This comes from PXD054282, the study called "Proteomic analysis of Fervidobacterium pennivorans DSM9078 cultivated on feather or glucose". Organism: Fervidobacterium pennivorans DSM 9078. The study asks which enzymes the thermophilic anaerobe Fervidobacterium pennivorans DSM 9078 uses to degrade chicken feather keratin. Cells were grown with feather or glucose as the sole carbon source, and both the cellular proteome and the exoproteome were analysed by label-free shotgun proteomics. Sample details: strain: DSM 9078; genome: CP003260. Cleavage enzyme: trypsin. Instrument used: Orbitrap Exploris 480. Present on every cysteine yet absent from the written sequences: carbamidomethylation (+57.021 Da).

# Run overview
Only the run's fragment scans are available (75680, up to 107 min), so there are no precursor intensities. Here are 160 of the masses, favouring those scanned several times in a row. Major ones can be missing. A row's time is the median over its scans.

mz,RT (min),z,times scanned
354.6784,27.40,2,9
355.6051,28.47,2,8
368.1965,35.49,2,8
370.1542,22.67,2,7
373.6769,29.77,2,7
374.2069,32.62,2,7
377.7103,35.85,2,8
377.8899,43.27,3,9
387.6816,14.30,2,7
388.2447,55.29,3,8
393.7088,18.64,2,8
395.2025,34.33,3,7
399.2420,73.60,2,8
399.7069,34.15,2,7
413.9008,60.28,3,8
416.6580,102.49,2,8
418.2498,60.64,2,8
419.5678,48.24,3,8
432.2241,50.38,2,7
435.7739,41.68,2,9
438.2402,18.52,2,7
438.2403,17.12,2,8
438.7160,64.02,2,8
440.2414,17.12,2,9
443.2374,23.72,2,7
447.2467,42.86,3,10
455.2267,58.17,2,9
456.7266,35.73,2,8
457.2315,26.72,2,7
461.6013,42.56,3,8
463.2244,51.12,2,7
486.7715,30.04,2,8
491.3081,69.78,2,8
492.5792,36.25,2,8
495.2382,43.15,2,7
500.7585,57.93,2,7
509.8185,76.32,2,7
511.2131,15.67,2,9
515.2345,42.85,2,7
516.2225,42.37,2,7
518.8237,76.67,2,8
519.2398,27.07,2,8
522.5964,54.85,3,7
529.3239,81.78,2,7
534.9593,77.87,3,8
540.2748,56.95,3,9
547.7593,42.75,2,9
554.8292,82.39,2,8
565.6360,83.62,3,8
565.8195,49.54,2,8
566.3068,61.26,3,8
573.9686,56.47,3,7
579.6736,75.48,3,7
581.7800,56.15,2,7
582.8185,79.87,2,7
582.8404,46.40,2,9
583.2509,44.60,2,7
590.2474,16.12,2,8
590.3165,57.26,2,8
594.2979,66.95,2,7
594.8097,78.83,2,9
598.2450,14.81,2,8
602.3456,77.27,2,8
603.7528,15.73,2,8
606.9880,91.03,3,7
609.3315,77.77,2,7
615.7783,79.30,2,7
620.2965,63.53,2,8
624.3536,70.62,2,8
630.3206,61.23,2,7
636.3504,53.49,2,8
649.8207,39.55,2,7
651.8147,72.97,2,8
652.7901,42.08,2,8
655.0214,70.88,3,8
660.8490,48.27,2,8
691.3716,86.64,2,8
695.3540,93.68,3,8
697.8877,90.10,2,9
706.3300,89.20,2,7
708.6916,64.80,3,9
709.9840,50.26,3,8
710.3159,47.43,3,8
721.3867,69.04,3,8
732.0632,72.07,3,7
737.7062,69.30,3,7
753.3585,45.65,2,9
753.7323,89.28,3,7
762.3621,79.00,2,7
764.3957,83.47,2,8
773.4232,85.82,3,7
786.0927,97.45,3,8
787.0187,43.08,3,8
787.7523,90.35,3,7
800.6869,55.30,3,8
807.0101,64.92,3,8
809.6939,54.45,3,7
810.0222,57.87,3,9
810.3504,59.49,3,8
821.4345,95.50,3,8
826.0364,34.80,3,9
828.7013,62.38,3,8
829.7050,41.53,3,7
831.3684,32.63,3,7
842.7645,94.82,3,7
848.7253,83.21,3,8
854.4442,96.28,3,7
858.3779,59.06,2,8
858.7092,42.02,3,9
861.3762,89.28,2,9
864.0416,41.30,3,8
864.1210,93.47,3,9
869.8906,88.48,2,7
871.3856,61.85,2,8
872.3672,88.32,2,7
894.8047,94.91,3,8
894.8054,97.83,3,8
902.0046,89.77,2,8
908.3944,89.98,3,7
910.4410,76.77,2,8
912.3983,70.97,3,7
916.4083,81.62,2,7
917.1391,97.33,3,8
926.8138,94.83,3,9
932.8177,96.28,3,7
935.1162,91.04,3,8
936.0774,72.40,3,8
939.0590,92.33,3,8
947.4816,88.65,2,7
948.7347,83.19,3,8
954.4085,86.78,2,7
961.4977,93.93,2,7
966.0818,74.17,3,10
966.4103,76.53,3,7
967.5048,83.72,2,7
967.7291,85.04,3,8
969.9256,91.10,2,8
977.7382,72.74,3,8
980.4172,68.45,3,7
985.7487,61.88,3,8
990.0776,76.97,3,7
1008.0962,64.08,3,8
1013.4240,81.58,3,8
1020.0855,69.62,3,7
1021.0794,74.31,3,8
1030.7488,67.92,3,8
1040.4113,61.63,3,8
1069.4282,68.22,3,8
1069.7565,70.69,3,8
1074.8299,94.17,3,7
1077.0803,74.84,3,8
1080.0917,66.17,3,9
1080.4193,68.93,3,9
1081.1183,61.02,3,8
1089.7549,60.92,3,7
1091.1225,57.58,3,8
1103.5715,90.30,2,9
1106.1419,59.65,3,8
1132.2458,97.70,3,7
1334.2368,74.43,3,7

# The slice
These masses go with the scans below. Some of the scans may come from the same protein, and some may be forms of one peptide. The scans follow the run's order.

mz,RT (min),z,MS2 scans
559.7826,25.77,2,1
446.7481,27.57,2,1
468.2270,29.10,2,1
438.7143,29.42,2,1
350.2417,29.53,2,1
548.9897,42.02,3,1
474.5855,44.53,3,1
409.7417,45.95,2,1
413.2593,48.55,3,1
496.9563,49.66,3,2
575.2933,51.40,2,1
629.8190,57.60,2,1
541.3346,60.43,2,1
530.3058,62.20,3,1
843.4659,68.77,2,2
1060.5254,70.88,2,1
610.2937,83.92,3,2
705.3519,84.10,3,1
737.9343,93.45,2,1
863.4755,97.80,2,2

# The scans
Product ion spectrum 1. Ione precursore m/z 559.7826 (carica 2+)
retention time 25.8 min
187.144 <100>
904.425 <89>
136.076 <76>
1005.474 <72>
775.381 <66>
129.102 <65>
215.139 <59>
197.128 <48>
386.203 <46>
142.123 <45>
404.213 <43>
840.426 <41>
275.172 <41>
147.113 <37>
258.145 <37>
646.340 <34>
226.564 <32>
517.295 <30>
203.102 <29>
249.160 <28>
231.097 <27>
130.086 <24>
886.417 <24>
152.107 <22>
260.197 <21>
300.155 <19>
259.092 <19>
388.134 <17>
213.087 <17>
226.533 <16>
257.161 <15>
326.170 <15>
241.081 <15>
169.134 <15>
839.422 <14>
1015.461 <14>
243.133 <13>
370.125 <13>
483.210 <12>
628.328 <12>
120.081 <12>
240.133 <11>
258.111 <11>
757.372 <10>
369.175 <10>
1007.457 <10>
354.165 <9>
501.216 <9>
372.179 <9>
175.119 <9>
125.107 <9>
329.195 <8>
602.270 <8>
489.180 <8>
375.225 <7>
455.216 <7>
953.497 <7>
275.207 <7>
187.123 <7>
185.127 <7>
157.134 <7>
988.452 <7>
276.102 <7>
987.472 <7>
Ion assignments: a2 at 187.144, y7 at 904.425, y8 at 1005.474, y6 at 775.381, y1-18 at 129.102, b2 at 215.139, b2-18 at 197.128, y3-18 at 386.203, y3 at 404.213, y2 at 275.172, y1 at 147.113, y2-17 at 258.145, y5 at 646.340, y4 at 517.295, internal-TE-28 at 203.102, internal-TE at 231.097, y1-17 at 130.086, y7-18 at 886.417, internal-EE at 259.092, internal-EEE at 388.134, internal-TE-18 at 213.087, y2-18 at 257.161, b3-18 at 326.170, internal-EE-18 at 241.081, internal-EI at 243.133, internal-EEE-18 at 370.125, y5-18 at 628.328, y6-18 at 757.372, internal-EEI-18 at 354.165, internal-EEEI at 501.216, internal-EEI at 372.179, b5 at 602.270, internal-TEEE at 489.180, b4-18 at 455.216, y8-17 at 988.452
Candidate: LTEEEIEQK, 0.99
From: D-glycerate permease (Ferpe_1488, H9UDG4)

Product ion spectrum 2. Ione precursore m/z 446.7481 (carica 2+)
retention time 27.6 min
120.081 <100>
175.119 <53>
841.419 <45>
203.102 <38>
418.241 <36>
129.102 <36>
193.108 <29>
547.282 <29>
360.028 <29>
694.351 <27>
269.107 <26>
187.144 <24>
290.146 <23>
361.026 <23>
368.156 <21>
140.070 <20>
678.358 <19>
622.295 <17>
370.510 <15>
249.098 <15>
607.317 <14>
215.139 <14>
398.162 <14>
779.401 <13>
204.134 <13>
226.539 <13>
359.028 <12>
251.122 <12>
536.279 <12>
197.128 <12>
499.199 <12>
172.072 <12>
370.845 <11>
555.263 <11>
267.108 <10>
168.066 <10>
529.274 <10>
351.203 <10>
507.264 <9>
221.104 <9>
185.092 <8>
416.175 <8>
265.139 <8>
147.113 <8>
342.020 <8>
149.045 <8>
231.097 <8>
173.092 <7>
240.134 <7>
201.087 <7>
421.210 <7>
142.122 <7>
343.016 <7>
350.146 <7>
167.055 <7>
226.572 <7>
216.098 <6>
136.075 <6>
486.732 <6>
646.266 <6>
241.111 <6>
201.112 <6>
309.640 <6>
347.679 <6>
Ion assignments: immonium F at 120.081, y1-18 at 129.102, a2 at 187.144, y8 at 678.358, y7 at 607.317, b2 at 215.139, y9 at 779.401, y2 at 204.134, y6 at 536.279, b2-18 at 197.128, y3 at 351.203, y1 at 147.113, y5^2+ at 240.134
Candidate: ITAAGGAFGK, 0.98
From: D-glycerate permease (Ferpe_1488, H9UDG4)

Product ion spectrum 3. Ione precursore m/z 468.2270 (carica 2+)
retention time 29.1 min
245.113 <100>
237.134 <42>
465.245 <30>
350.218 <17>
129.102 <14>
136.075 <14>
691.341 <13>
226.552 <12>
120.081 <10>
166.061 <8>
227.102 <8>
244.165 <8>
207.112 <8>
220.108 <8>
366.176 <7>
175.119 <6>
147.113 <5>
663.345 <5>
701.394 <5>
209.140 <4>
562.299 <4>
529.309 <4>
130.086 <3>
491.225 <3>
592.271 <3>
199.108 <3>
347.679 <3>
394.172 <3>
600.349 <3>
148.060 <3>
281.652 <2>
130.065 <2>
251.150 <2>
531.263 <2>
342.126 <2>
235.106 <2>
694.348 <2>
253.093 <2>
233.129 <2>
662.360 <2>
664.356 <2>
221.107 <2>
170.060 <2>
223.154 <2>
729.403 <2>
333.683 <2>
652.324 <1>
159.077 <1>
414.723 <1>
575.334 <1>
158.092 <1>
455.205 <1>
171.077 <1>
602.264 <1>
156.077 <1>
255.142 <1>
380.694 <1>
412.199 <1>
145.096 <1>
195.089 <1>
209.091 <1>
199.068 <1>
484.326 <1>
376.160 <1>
Ion assignments: y2 at 245.113, b2 at 237.134, b4 at 465.245, b3 at 350.218, b6 at 691.341, y2-18 at 227.102, internal-HID at 366.176, a6 at 663.345, a2 at 209.140, b5 at 562.299, y1 at 148.060, b5^2+ at 281.652, internal-HI at 251.150, b4^2+ at 233.129, internal-HI-28 at 223.154
Candidate: VHIDPEPE, 0.98
From: D-glycerate permease (Ferpe_1488, H9UDG4)

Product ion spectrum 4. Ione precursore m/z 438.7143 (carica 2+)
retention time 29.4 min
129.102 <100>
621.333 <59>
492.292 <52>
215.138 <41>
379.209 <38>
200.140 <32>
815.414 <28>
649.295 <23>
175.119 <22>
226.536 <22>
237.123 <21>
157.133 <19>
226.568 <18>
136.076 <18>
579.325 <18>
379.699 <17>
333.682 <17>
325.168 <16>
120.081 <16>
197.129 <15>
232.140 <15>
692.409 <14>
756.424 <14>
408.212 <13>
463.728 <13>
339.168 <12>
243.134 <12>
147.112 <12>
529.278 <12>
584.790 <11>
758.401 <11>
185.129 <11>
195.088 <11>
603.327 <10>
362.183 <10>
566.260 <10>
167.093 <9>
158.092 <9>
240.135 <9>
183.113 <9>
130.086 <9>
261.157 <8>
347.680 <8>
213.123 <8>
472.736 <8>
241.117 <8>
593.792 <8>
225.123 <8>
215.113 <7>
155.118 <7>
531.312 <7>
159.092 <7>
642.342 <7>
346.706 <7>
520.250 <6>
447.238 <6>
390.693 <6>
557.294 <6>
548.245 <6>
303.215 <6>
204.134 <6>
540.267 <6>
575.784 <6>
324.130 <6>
Ion assignments: y1-18 at 129.102, a2 at 200.140, y5 at 649.295, y1 at 147.112, y1-17 at 130.086, y2 at 261.157, immonium W at 159.092, y3 at 447.238
Candidate: NISDWNK, 0.90
From: Periplasmic serine protease, Do/DeqQ family (Ferpe_1289, H9UCX6)
Another precursor seems to contribute: KELEGHELFGR, 3+, precursor 438.90. Ions: y1 at 175.119, y2 at 232.140, y3 at 379.209, y4 at 492.292, b5 at 557.294, y5 at 621.333, y7 at 815.414

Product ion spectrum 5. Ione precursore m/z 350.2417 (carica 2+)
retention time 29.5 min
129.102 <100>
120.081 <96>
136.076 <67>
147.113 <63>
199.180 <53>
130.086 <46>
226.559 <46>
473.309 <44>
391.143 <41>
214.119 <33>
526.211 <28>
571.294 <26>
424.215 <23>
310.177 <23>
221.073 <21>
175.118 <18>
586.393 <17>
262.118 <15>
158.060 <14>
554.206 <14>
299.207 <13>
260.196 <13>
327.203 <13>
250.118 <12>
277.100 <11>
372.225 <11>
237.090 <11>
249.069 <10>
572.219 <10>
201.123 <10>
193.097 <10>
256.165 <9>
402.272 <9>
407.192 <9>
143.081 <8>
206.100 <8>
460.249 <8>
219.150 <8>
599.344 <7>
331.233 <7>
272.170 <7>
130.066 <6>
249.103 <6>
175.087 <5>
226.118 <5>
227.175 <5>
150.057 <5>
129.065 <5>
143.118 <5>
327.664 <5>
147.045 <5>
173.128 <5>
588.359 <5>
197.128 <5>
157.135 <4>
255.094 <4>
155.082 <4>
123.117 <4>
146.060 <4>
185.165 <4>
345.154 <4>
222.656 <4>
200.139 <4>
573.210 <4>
Ion assignments: y1-18 at 129.102, y1 at 147.113, a2 at 199.180, y1-17 at 130.086, y5 at 473.309, internal-AAA at 214.119, y6 at 586.393, y2 at 260.196, internal-IAAA at 327.203, internal-IAA at 256.165, y4 at 402.272, y3 at 331.233, b2 at 227.175
Candidate: IIAAAIK, 0.99
From: D-glycerate permease (Ferpe_1488, H9UDG4)

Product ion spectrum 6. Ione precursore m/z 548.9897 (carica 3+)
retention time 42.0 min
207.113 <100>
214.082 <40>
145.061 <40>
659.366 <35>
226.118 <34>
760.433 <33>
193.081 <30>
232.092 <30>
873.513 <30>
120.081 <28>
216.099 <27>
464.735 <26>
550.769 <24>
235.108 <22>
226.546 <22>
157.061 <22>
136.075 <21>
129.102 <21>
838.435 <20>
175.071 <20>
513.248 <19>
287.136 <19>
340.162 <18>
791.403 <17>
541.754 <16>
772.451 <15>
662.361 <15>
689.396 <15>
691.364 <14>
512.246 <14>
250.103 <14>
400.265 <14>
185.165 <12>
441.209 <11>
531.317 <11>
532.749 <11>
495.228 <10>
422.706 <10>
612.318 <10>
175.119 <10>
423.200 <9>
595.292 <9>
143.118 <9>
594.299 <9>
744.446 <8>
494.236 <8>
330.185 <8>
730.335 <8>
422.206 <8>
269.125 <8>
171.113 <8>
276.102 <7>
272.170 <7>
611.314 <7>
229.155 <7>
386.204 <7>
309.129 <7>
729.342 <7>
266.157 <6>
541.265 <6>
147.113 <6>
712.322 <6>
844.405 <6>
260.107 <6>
Ion assignments: b5 at 659.366, y7 at 760.433, y8 at 873.513, immonium F at 120.081, y1-18 at 129.102, b6 at 772.451, y6 at 689.396, y4 at 531.317, b5^2+ at 330.185, b4^2+ at 266.157, y1 at 147.113
Candidate: RFINQIIATGRVEK, 0.99
From: Periplasmic serine protease, Do/DeqQ family (Ferpe_1289, H9UCX6)

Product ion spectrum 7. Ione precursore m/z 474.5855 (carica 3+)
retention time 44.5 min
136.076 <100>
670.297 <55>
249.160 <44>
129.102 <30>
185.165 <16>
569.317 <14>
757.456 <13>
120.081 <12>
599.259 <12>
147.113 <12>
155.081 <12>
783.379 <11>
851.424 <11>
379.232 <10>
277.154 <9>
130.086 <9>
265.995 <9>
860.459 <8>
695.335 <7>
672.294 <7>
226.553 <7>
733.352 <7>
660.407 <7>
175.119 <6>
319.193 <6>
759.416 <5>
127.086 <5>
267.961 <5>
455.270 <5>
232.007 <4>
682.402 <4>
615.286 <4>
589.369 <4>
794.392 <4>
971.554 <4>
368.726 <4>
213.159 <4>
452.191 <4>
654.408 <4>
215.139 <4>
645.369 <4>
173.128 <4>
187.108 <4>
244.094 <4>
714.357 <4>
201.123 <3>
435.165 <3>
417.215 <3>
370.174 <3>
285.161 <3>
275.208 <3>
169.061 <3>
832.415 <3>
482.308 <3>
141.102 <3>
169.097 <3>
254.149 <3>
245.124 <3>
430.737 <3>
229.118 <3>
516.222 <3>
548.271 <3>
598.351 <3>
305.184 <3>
Ion assignments: immonium Y at 136.076, y1-18 at 129.102, y1 at 147.113, y1-17 at 130.086, y7 at 860.459, y6 at 759.416, y5 at 645.369, y3^2+ at 173.128, b2-18 at 169.061, y4 at 482.308, y7^2+ at 430.737, internal-TNYH at 516.222
Candidate: EGYIVTNYHVVK, 0.99
From: Periplasmic serine protease, Do/DeqQ family (Ferpe_1289, H9UCX6)

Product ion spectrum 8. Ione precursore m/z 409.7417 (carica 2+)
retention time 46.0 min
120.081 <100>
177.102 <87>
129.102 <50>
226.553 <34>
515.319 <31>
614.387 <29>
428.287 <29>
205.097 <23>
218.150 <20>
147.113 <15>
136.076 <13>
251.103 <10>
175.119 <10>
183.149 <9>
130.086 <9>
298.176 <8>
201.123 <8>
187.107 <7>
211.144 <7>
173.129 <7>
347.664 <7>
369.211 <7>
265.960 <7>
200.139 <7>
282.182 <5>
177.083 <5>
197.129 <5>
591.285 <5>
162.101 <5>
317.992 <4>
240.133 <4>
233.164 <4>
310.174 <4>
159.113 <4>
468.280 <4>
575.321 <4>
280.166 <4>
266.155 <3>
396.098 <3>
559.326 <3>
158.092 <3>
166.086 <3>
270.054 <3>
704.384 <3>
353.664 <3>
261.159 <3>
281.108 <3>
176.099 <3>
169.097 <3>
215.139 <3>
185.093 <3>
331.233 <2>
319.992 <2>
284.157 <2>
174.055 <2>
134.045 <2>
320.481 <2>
Ion assignments: immonium F at 120.081, a2 at 177.102, y1-18 at 129.102, y5 at 515.319, y6 at 614.387, y4 at 428.287, b2 at 205.097, y2 at 218.150, y1 at 147.113, internal-PL-28 at 183.149, y1-17 at 130.086, internal-SPL at 298.176, y2-17 at 201.123, internal-VS at 187.107, internal-PL at 211.144, internal-SPLA at 369.211, y2-18 at 200.139, internal-PLA at 282.182, internal-VS-28 at 159.113, internal-SPL-18 at 280.166, internal-VS-18 at 169.097, internal-SP at 185.093, y3 at 331.233
Candidate: GFVSPLAK, 0.99
From: D-glycerate permease (Ferpe_1488, H9UDG4)

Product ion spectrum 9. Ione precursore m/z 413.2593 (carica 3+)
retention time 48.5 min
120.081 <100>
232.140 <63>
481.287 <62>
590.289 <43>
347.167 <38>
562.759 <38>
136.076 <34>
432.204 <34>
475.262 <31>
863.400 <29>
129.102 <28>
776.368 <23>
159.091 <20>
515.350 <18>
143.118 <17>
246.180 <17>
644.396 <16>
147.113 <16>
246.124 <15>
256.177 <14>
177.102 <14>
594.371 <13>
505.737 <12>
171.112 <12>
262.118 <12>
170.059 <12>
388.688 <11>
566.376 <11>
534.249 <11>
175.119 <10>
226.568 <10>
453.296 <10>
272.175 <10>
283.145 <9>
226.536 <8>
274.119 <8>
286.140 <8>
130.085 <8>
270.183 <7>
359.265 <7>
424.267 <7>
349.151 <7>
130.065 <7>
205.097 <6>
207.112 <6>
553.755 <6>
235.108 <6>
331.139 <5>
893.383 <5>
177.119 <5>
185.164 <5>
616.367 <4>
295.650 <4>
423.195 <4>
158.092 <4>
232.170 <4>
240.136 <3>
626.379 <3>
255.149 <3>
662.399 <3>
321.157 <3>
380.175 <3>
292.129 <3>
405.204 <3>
Ion assignments: b2-17^2+ at 120.081, b5-18^2+ at 232.140, b5 at 481.287, y1-18 at 129.102, y5 at 515.350, y2 at 246.180, y6 at 644.396, y1 at 147.113, b2 at 256.177, b6 at 594.371, a6 at 566.376, a5 at 453.296, internal-EGV at 286.140, y1-17 at 130.085, internal-GVI at 270.183, y3 at 359.265, b4 at 424.267, b3^2+ at 177.119, y6-18 at 626.379
Candidate: RVPAGLEGVIVK, 0.99
From: Periplasmic serine protease, Do/DeqQ family (Ferpe_1289, H9UCX6)

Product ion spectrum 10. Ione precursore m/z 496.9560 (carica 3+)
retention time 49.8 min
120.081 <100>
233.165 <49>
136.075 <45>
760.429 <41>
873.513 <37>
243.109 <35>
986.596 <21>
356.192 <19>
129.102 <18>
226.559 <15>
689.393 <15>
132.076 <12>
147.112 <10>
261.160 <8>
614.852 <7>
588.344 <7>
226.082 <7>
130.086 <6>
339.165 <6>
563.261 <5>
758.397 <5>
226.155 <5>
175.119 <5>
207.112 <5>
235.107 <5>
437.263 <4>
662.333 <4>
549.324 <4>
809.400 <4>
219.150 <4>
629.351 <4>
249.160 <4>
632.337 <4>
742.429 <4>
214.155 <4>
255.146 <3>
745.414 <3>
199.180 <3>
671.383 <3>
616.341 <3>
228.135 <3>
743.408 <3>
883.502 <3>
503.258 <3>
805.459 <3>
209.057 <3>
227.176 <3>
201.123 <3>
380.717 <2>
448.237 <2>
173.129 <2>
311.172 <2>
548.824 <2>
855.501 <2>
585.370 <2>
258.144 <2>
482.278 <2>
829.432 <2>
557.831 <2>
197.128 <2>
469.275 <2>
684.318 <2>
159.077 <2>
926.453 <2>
Compared with scan 6, this peptide measures about 156.10 Da lighter. The peaks in common include scan 6's y1, y6, y7 and y8. Moved by the same mass: that scan's b5 to 503.258 (b4 here), b6 to 616.341 (b5 here).
Ion assignments: immonium F at 120.081, a2 at 233.165, y7 at 760.429, y8 at 873.513, internal-NQ at 243.109, y9 at 986.596, internal-INQ at 356.192, y1-18 at 129.102, y6 at 689.393, y1 at 147.112, b2 at 261.160, y11^2+ at 614.852, y5 at 588.344, y1-17 at 130.086, y8^2+ at 437.263, y10-17^2+ at 549.324, internal-II-28 at 199.180, b5 at 616.341, internal-IN at 228.135, y7-17 at 743.408, b8-18 at 883.502, b4 at 503.258, internal-II at 227.176, y7^2+ at 380.717, y8-18 at 855.501, y2-18 at 258.144, internal-INQI at 469.275, internal-TG at 159.077
Candidate: FINQIIATGRVEK, 0.99
From: Periplasmic serine protease, Do/DeqQ family (Ferpe_1289, H9UCX6)

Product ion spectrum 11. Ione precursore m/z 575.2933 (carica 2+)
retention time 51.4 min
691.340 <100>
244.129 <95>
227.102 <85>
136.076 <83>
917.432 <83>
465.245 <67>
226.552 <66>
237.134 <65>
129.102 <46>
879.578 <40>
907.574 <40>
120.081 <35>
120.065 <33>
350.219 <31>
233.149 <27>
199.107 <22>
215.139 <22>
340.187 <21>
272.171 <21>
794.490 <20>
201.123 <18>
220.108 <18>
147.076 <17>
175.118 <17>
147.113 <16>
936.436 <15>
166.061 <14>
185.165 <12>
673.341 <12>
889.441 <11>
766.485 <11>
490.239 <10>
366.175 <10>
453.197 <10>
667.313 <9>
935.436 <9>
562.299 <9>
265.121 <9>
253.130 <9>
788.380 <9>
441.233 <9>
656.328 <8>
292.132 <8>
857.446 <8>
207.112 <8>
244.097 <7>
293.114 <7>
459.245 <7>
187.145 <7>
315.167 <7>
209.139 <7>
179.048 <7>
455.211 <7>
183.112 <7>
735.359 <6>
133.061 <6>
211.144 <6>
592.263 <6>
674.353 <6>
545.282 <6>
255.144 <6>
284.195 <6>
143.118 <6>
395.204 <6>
Against scan 3, the neutral mass is about 214.13 Da heavier. The peaks in common include that scan's b2, b3, b4, b5 and b6. Moved by the same mass: that scan's y2 to 459.245 (y4 here).
Ion assignments: b6 at 691.340, b8 at 917.432, b4 at 465.245, b2 at 237.134, y1 at 120.065, b3 at 350.219, y2 at 233.149, y2-18 at 215.139, internal-PEL at 340.187, a8 at 889.441, internal-HID at 366.175, internal-PEPE at 453.197, b5 at 562.299, y4-18 at 441.233, y4 at 459.245, a2 at 209.139, internal-IDPE at 455.211
Candidate: VHIDPEPELT, 0.99
From: D-glycerate permease (Ferpe_1488, H9UDG4)

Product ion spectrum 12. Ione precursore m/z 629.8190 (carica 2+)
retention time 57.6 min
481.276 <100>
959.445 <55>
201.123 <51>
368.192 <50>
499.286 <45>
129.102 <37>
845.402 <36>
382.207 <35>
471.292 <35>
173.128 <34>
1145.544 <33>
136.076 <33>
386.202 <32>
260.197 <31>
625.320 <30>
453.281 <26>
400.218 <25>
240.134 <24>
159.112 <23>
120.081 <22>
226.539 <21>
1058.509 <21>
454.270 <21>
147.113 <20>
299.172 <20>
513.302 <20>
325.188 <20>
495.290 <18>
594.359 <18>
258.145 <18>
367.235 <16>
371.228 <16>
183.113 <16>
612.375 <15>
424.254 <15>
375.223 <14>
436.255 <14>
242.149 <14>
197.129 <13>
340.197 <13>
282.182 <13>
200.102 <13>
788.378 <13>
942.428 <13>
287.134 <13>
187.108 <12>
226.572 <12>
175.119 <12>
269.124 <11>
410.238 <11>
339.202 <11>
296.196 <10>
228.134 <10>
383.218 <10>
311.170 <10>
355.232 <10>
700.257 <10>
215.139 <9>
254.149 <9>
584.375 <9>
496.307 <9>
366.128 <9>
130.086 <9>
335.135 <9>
Ion assignments: y8 at 959.445, b2 at 201.123, y1-18 at 129.102, y7 at 845.402, a2 at 173.128, y10 at 1145.544, immonium Y at 136.076, y2 at 260.197, y5 at 625.320, y9 at 1058.509, y1 at 147.113, b2-18 at 183.113, y3 at 375.223, b3-18 at 282.182, y6 at 788.378, internal-SYD at 366.128, y1-17 at 130.086, internal-NGY at 335.135
Candidate: ISVNGYSYDIK, 0.99
From: Periplasmic serine protease, Do/DeqQ family (Ferpe_1289, H9UCX6)

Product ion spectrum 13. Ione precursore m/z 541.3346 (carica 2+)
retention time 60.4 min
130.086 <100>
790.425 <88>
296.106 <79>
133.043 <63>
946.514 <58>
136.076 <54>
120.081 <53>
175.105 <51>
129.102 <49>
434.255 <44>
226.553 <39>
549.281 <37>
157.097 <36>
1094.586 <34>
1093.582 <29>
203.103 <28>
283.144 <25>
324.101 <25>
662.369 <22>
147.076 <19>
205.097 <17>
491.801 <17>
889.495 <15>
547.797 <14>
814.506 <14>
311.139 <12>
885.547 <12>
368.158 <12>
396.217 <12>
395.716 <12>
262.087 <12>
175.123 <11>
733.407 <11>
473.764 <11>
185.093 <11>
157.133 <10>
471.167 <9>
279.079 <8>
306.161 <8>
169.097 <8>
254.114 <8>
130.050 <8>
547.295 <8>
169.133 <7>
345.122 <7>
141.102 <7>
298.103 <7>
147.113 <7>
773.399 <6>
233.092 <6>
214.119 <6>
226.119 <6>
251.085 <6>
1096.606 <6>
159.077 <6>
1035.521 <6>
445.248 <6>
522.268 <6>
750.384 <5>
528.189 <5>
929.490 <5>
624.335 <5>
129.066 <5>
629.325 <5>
Ion assignments: y1-17 at 130.086, y1-18 at 129.102, y10^2+ at 491.801, y8 at 814.506, y9 at 885.547, a2 at 169.133, y1 at 147.113, b7 at 624.335
Candidate: VPAGLEGVIVK, 0.90
From: Periplasmic serine protease, Do/DeqQ family (Ferpe_1289, H9UCX6)
Another precursor seems to contribute: TTCYFGVGAIDKMR, 3+, precursor 540.26. Ions: b2 at 203.103, y2 at 306.161, y3 at 434.255, y4 at 549.281, y5 at 662.369, y6 at 733.407, y7 at 790.425, y8 at 889.495, y9 at 946.514, y10 at 1093.582

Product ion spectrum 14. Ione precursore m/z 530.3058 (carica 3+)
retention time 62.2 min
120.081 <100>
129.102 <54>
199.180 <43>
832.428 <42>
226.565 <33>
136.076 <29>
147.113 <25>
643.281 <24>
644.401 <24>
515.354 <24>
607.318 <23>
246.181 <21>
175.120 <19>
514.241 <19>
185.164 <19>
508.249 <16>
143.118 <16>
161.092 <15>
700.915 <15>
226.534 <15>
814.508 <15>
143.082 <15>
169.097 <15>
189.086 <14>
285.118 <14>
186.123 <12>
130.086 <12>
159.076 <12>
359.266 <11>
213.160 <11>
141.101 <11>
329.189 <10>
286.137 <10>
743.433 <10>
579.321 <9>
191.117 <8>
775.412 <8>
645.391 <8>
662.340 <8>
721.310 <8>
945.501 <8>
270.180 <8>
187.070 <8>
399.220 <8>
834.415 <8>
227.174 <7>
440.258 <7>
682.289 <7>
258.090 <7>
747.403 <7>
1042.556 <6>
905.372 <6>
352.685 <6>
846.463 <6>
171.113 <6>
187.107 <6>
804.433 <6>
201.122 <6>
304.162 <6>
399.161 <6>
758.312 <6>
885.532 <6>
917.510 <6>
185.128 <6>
Against scan 9, the neutral mass is about 351.14 Da heavier. The peaks in common include scan 9's y1, y2, y3, y5 and y6. Shifted by that mass, divided by the ion's charge: scan 9's b2 to 607.318 (b5 here), b3^2+ to 352.685 (b6^2+ here), b4 to 775.412 (b7 here), b5 to 832.428 (b8 here), b6 to 945.501 (b9 here).
Ion assignments: y1-18 at 129.102, b8 at 832.428, immonium Y at 136.076, y1 at 147.113, y6 at 644.401, y5 at 515.354, b5 at 607.318, y2 at 246.181, b4 at 508.249, a2 at 161.092, y13^2+ at 700.915, y8 at 814.508, b2 at 189.086, y1-17 at 130.086, y3 at 359.266, internal-EGV at 286.137, a5 at 579.321, b7 at 775.412, b9 at 945.501, internal-GVI at 270.180, internal-LEGV at 399.220, b6^2+ at 352.685, a8 at 804.433, b5^2+ at 304.162, y9 at 885.532
Candidate: STYRVPAGLEGVIVK, 0.99
From: Periplasmic serine protease, Do/DeqQ family (Ferpe_1289, H9UCX6)

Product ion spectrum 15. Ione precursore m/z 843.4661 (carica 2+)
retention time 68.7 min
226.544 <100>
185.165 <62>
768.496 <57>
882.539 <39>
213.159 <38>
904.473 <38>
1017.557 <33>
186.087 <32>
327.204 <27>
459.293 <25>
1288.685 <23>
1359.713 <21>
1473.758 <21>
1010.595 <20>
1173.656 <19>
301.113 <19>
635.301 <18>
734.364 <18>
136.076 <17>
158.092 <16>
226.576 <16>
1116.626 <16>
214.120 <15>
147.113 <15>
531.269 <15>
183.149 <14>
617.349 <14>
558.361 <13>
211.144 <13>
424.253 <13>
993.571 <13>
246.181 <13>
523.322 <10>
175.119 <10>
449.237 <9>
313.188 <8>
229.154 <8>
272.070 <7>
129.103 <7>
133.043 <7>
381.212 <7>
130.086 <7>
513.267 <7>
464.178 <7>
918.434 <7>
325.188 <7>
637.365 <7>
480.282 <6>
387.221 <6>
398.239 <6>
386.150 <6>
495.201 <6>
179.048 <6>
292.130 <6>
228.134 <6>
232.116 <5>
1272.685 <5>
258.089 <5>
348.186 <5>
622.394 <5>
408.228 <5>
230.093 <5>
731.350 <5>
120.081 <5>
Ion assignments: a2 at 185.165, y7 at 768.496, y8 at 882.539, b2 at 213.159, internal-NA at 186.087, b3 at 327.204, y4 at 459.293, y11 at 1288.685, y12 at 1359.713, y13 at 1473.758, y9 at 1010.595, y10 at 1173.656, internal-NAD at 301.113, immonium Y at 136.076, internal-NA-28 at 158.092, internal-VN at 214.120, y1 at 147.113, internal-PI-28 at 183.149, y5 at 558.361, internal-PI at 211.144, internal-NPIV at 424.253, y9-17 at 993.571, y2 at 246.181, internal-PIVNV at 523.322, internal-VNV at 313.188, y2-17 at 229.154, y1-18 at 129.103, b4-17 at 381.212, y1-17 at 130.086, b5 at 513.267, internal-NADY at 464.178, b8 at 918.434, internal-NPI at 325.188, b4 at 398.239, internal-YQ at 292.130, internal-PIVNVV at 622.394
Candidate: IVNADYQNPIVNVVK, 0.99
From: Periplasmic serine protease, Do/DeqQ family (Ferpe_1289, H9UCX6)

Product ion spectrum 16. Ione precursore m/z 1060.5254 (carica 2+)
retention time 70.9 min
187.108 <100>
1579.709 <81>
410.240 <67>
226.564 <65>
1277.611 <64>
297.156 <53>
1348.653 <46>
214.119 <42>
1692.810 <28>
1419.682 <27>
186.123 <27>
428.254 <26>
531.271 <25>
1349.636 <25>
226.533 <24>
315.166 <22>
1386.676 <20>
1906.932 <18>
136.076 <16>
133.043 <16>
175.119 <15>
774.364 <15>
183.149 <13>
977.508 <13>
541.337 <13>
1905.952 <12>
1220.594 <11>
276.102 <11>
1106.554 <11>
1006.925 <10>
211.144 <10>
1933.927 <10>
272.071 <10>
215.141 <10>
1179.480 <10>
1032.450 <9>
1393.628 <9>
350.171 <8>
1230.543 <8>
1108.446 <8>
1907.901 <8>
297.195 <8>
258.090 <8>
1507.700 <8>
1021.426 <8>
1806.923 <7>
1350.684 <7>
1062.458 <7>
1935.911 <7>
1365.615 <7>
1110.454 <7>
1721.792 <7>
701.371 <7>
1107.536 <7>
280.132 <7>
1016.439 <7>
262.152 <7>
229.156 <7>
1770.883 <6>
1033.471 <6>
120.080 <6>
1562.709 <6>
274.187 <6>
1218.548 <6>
Ion assignments: nothing assigned
Candidate: not identified

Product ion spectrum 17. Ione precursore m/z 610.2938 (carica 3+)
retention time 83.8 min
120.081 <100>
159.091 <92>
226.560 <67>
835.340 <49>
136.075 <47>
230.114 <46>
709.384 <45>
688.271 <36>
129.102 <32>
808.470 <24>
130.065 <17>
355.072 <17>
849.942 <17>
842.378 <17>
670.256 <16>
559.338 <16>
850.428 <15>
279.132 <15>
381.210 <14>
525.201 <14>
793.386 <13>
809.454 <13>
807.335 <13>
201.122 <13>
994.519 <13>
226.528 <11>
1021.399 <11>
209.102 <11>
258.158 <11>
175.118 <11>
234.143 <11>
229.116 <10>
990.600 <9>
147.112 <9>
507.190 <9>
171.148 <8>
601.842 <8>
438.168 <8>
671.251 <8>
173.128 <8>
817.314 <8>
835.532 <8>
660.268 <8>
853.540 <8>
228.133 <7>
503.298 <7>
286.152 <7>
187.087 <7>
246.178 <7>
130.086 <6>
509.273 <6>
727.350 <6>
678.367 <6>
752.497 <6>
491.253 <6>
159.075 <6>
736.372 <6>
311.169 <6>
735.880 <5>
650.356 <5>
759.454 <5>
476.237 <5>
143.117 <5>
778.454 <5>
Ion assignments: immonium F at 120.081, immonium W at 159.091, b7 at 835.340, immonium Y at 136.075, internal-TQ at 230.114, y6 at 709.384, b6 at 688.271, y1-18 at 129.102, b6-18 at 670.256, y3 at 381.210, b5 at 525.201, a7 at 807.335, internal-VT at 201.122, y8 at 994.519, b8 at 1021.399, b2 at 209.102, internal-WV-28 at 258.158, y2 at 234.143, y1 at 147.112, b5-18 at 507.190, b4 at 438.168, internal-VT-28 at 173.128, b7-18 at 817.314, a6 at 660.268, internal-WV at 286.152, y1-17 at 130.086, y4 at 509.273, y4-18 at 491.253
Candidate: HANDSYFWVVTQFSK, 0.99
From: D-glycerate permease (Ferpe_1488, H9UDG4)

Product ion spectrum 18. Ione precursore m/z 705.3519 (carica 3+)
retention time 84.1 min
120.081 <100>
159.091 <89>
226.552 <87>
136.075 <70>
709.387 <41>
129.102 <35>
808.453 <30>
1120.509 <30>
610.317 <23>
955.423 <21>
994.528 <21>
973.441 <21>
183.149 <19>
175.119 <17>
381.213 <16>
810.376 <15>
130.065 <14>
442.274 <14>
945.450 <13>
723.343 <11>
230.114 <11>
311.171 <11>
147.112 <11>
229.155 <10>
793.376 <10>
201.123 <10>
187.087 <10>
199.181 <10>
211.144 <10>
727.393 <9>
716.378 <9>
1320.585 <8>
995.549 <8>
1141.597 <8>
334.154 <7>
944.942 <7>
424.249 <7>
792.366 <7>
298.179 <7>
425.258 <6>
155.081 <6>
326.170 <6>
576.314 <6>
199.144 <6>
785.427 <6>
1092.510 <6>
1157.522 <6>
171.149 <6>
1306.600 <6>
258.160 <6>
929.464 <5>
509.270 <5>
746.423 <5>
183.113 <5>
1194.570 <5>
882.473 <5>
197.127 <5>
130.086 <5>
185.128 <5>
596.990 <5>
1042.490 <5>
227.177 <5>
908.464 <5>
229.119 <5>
Compared with scan 17, the neutral mass is about 285.17 Da heavier. The peaks in common include that scan's y1, y3, y4, y6 and y8. Moved by the same mass: scan 17's b4 to 723.343 (b7 here), b5 to 810.376 (b8 here), b6 to 973.441 (b9 here), b7 to 1120.509 (b10 here), b8 to 1306.600 (b11 here).
Ion assignments: immonium F at 120.081, immonium W at 159.091, immonium Y at 136.075, y6 at 709.387, y1-18 at 129.102, y7 at 808.453, b10 at 1120.509, y5 at 610.317, b9-18 at 955.423, y8 at 994.528, b9 at 973.441, y3 at 381.213, b8 at 810.376, b7 at 723.343, internal-TQ at 230.114, y1 at 147.112, internal-VT at 201.123, y9 at 1141.597, internal-FW at 334.154, b8-18 at 792.366, b2 at 199.144, a10 at 1092.510, a2 at 171.149, b11 at 1306.600, y4 at 509.270, internal-VT-18 at 183.113, y1-17 at 130.086
Candidate: VVSHANDSYFWVVTQFSK, 0.99
From: D-glycerate permease (Ferpe_1488, H9UDG4)

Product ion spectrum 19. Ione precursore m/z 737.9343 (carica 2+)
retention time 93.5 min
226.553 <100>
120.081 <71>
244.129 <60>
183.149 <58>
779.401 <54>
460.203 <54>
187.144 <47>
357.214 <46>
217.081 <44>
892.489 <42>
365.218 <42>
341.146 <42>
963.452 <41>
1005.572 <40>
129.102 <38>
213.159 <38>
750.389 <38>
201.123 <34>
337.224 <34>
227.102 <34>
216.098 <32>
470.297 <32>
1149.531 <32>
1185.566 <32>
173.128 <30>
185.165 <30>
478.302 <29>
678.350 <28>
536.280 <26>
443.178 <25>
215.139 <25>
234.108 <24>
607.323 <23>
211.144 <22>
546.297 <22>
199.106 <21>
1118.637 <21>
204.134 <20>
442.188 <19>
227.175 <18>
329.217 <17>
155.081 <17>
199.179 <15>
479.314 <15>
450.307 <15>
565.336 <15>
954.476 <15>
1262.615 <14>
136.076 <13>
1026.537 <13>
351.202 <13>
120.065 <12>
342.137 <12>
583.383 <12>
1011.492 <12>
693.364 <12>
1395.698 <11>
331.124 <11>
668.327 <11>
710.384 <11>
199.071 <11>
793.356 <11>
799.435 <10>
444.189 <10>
Compared with scan 2, this peptide measures about 582.37 Da heavier. Recurring here: scan 2's y2, y3, y6, y7, y8 and y9.
Ion assignments: immonium F at 120.081, b3 at 244.129, y9 at 779.401, b4 at 357.214, y10 at 892.489, y11 at 1005.572, y1-18 at 129.102, b5 at 470.297, y8 at 678.350, y6 at 536.280, y7 at 607.323, y12 at 1118.637, y2 at 204.134, a4 at 329.217, y3 at 351.202, b6 at 583.383
Candidate: SGVIILITAAGGAFGK, 0.99
From: D-glycerate permease (Ferpe_1488, H9UDG4)

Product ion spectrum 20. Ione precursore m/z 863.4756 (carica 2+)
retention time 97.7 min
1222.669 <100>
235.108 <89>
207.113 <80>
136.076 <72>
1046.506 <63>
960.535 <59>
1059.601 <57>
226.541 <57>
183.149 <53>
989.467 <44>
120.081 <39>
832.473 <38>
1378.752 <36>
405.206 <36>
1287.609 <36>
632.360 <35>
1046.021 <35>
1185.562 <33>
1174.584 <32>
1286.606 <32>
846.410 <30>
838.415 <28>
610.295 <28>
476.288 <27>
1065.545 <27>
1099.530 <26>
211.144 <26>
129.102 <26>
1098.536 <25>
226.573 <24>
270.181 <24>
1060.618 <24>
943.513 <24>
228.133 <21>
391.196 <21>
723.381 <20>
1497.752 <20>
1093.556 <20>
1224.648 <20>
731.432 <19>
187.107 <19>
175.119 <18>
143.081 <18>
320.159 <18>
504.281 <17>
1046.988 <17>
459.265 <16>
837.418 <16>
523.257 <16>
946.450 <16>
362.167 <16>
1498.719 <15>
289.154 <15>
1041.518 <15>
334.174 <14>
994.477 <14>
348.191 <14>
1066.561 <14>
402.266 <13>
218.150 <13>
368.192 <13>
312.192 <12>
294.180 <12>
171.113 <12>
Ion assignments: y11 at 1222.669, b2 at 235.108, a2 at 207.113, immonium Y at 136.076, y9 at 960.535, y10 at 1059.601, y8 at 832.473, y13 at 1378.752, y6 at 632.360, a5 at 476.288, y1-18 at 129.102, internal-LGV at 270.181, y9-17 at 943.513, internal-YVQ at 391.196, y7 at 731.432, internal-GVY at 320.159, b5 at 504.281, internal-YLG at 334.174, b3 at 348.191, y4 at 402.266, y2 at 218.150
Candidate: AYLGVYVQTVTEALAK, 0.99
From: Periplasmic serine protease, Do/DeqQ family (Ferpe_1289, H9UCX6)

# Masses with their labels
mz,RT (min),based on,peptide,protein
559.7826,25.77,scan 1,LTEEEIEQK,D-glycerate permease (H9UDG4)
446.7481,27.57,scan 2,ITAAGGAFGK,D-glycerate permease (H9UDG4)
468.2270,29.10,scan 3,VHIDPEPE,D-glycerate permease (H9UDG4)
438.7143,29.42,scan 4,NISDWNK,"Periplasmic serine protease, Do/DeqQ family (H9UCX6)"
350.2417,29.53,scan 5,IIAAAIK,D-glycerate permease (H9UDG4)
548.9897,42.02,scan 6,RFINQIIATGRVEK,"Periplasmic serine protease, Do/DeqQ family (H9UCX6)"
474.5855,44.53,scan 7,EGYIVTNYHVVK,"Periplasmic serine protease, Do/DeqQ family (H9UCX6)"
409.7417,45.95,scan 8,GFVSPLAK,D-glycerate permease (H9UDG4)
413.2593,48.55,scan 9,RVPAGLEGVIVK,"Periplasmic serine protease, Do/DeqQ family (H9UCX6)"
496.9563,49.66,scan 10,FINQIIATGRVEK,"Periplasmic serine protease, Do/DeqQ family (H9UCX6)"
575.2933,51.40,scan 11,VHIDPEPELT,D-glycerate permease (H9UDG4)
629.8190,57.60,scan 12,ISVNGYSYDIK,"Periplasmic serine protease, Do/DeqQ family (H9UCX6)"
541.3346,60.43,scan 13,VPAGLEGVIVK,"Periplasmic serine protease, Do/DeqQ family (H9UCX6)"
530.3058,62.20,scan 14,STYRVPAGLEGVIVK,"Periplasmic serine protease, Do/DeqQ family (H9UCX6)"
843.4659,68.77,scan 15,IVNADYQNPIVNVVK,"Periplasmic serine protease, Do/DeqQ family (H9UCX6)"
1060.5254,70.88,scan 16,no label,-
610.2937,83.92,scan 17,HANDSYFWVVTQFSK,D-glycerate permease (H9UDG4)
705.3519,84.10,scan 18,VVSHANDSYFWVVTQFSK,D-glycerate permease (H9UDG4)
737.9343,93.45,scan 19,SGVIILITAAGGAFGK,D-glycerate permease (H9UDG4)
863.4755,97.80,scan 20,AYLGVYVQTVTEALAK,"Periplasmic serine protease, Do/DeqQ family (H9UCX6)"

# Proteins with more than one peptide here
- Scans 1, 2, 3, 5, 8, 11, 17, 18 and 19: 9 peptides of D-glycerate permease (Ferpe_1488, H9UDG4). These scans cover residues 203-219, 304-319, 346-352, 377-384 and 397-414 of its 447 residues.
- Scans 4, 6, 7, 9, 10, 12, 13, 14, 15 and 20: 10 peptides of Periplasmic serine protease, Do/DeqQ family (Ferpe_1289, H9UCX6). These scans cover residues 25-39, 92-103, 246-275, 382-396 and 412-429 of its 458 residues.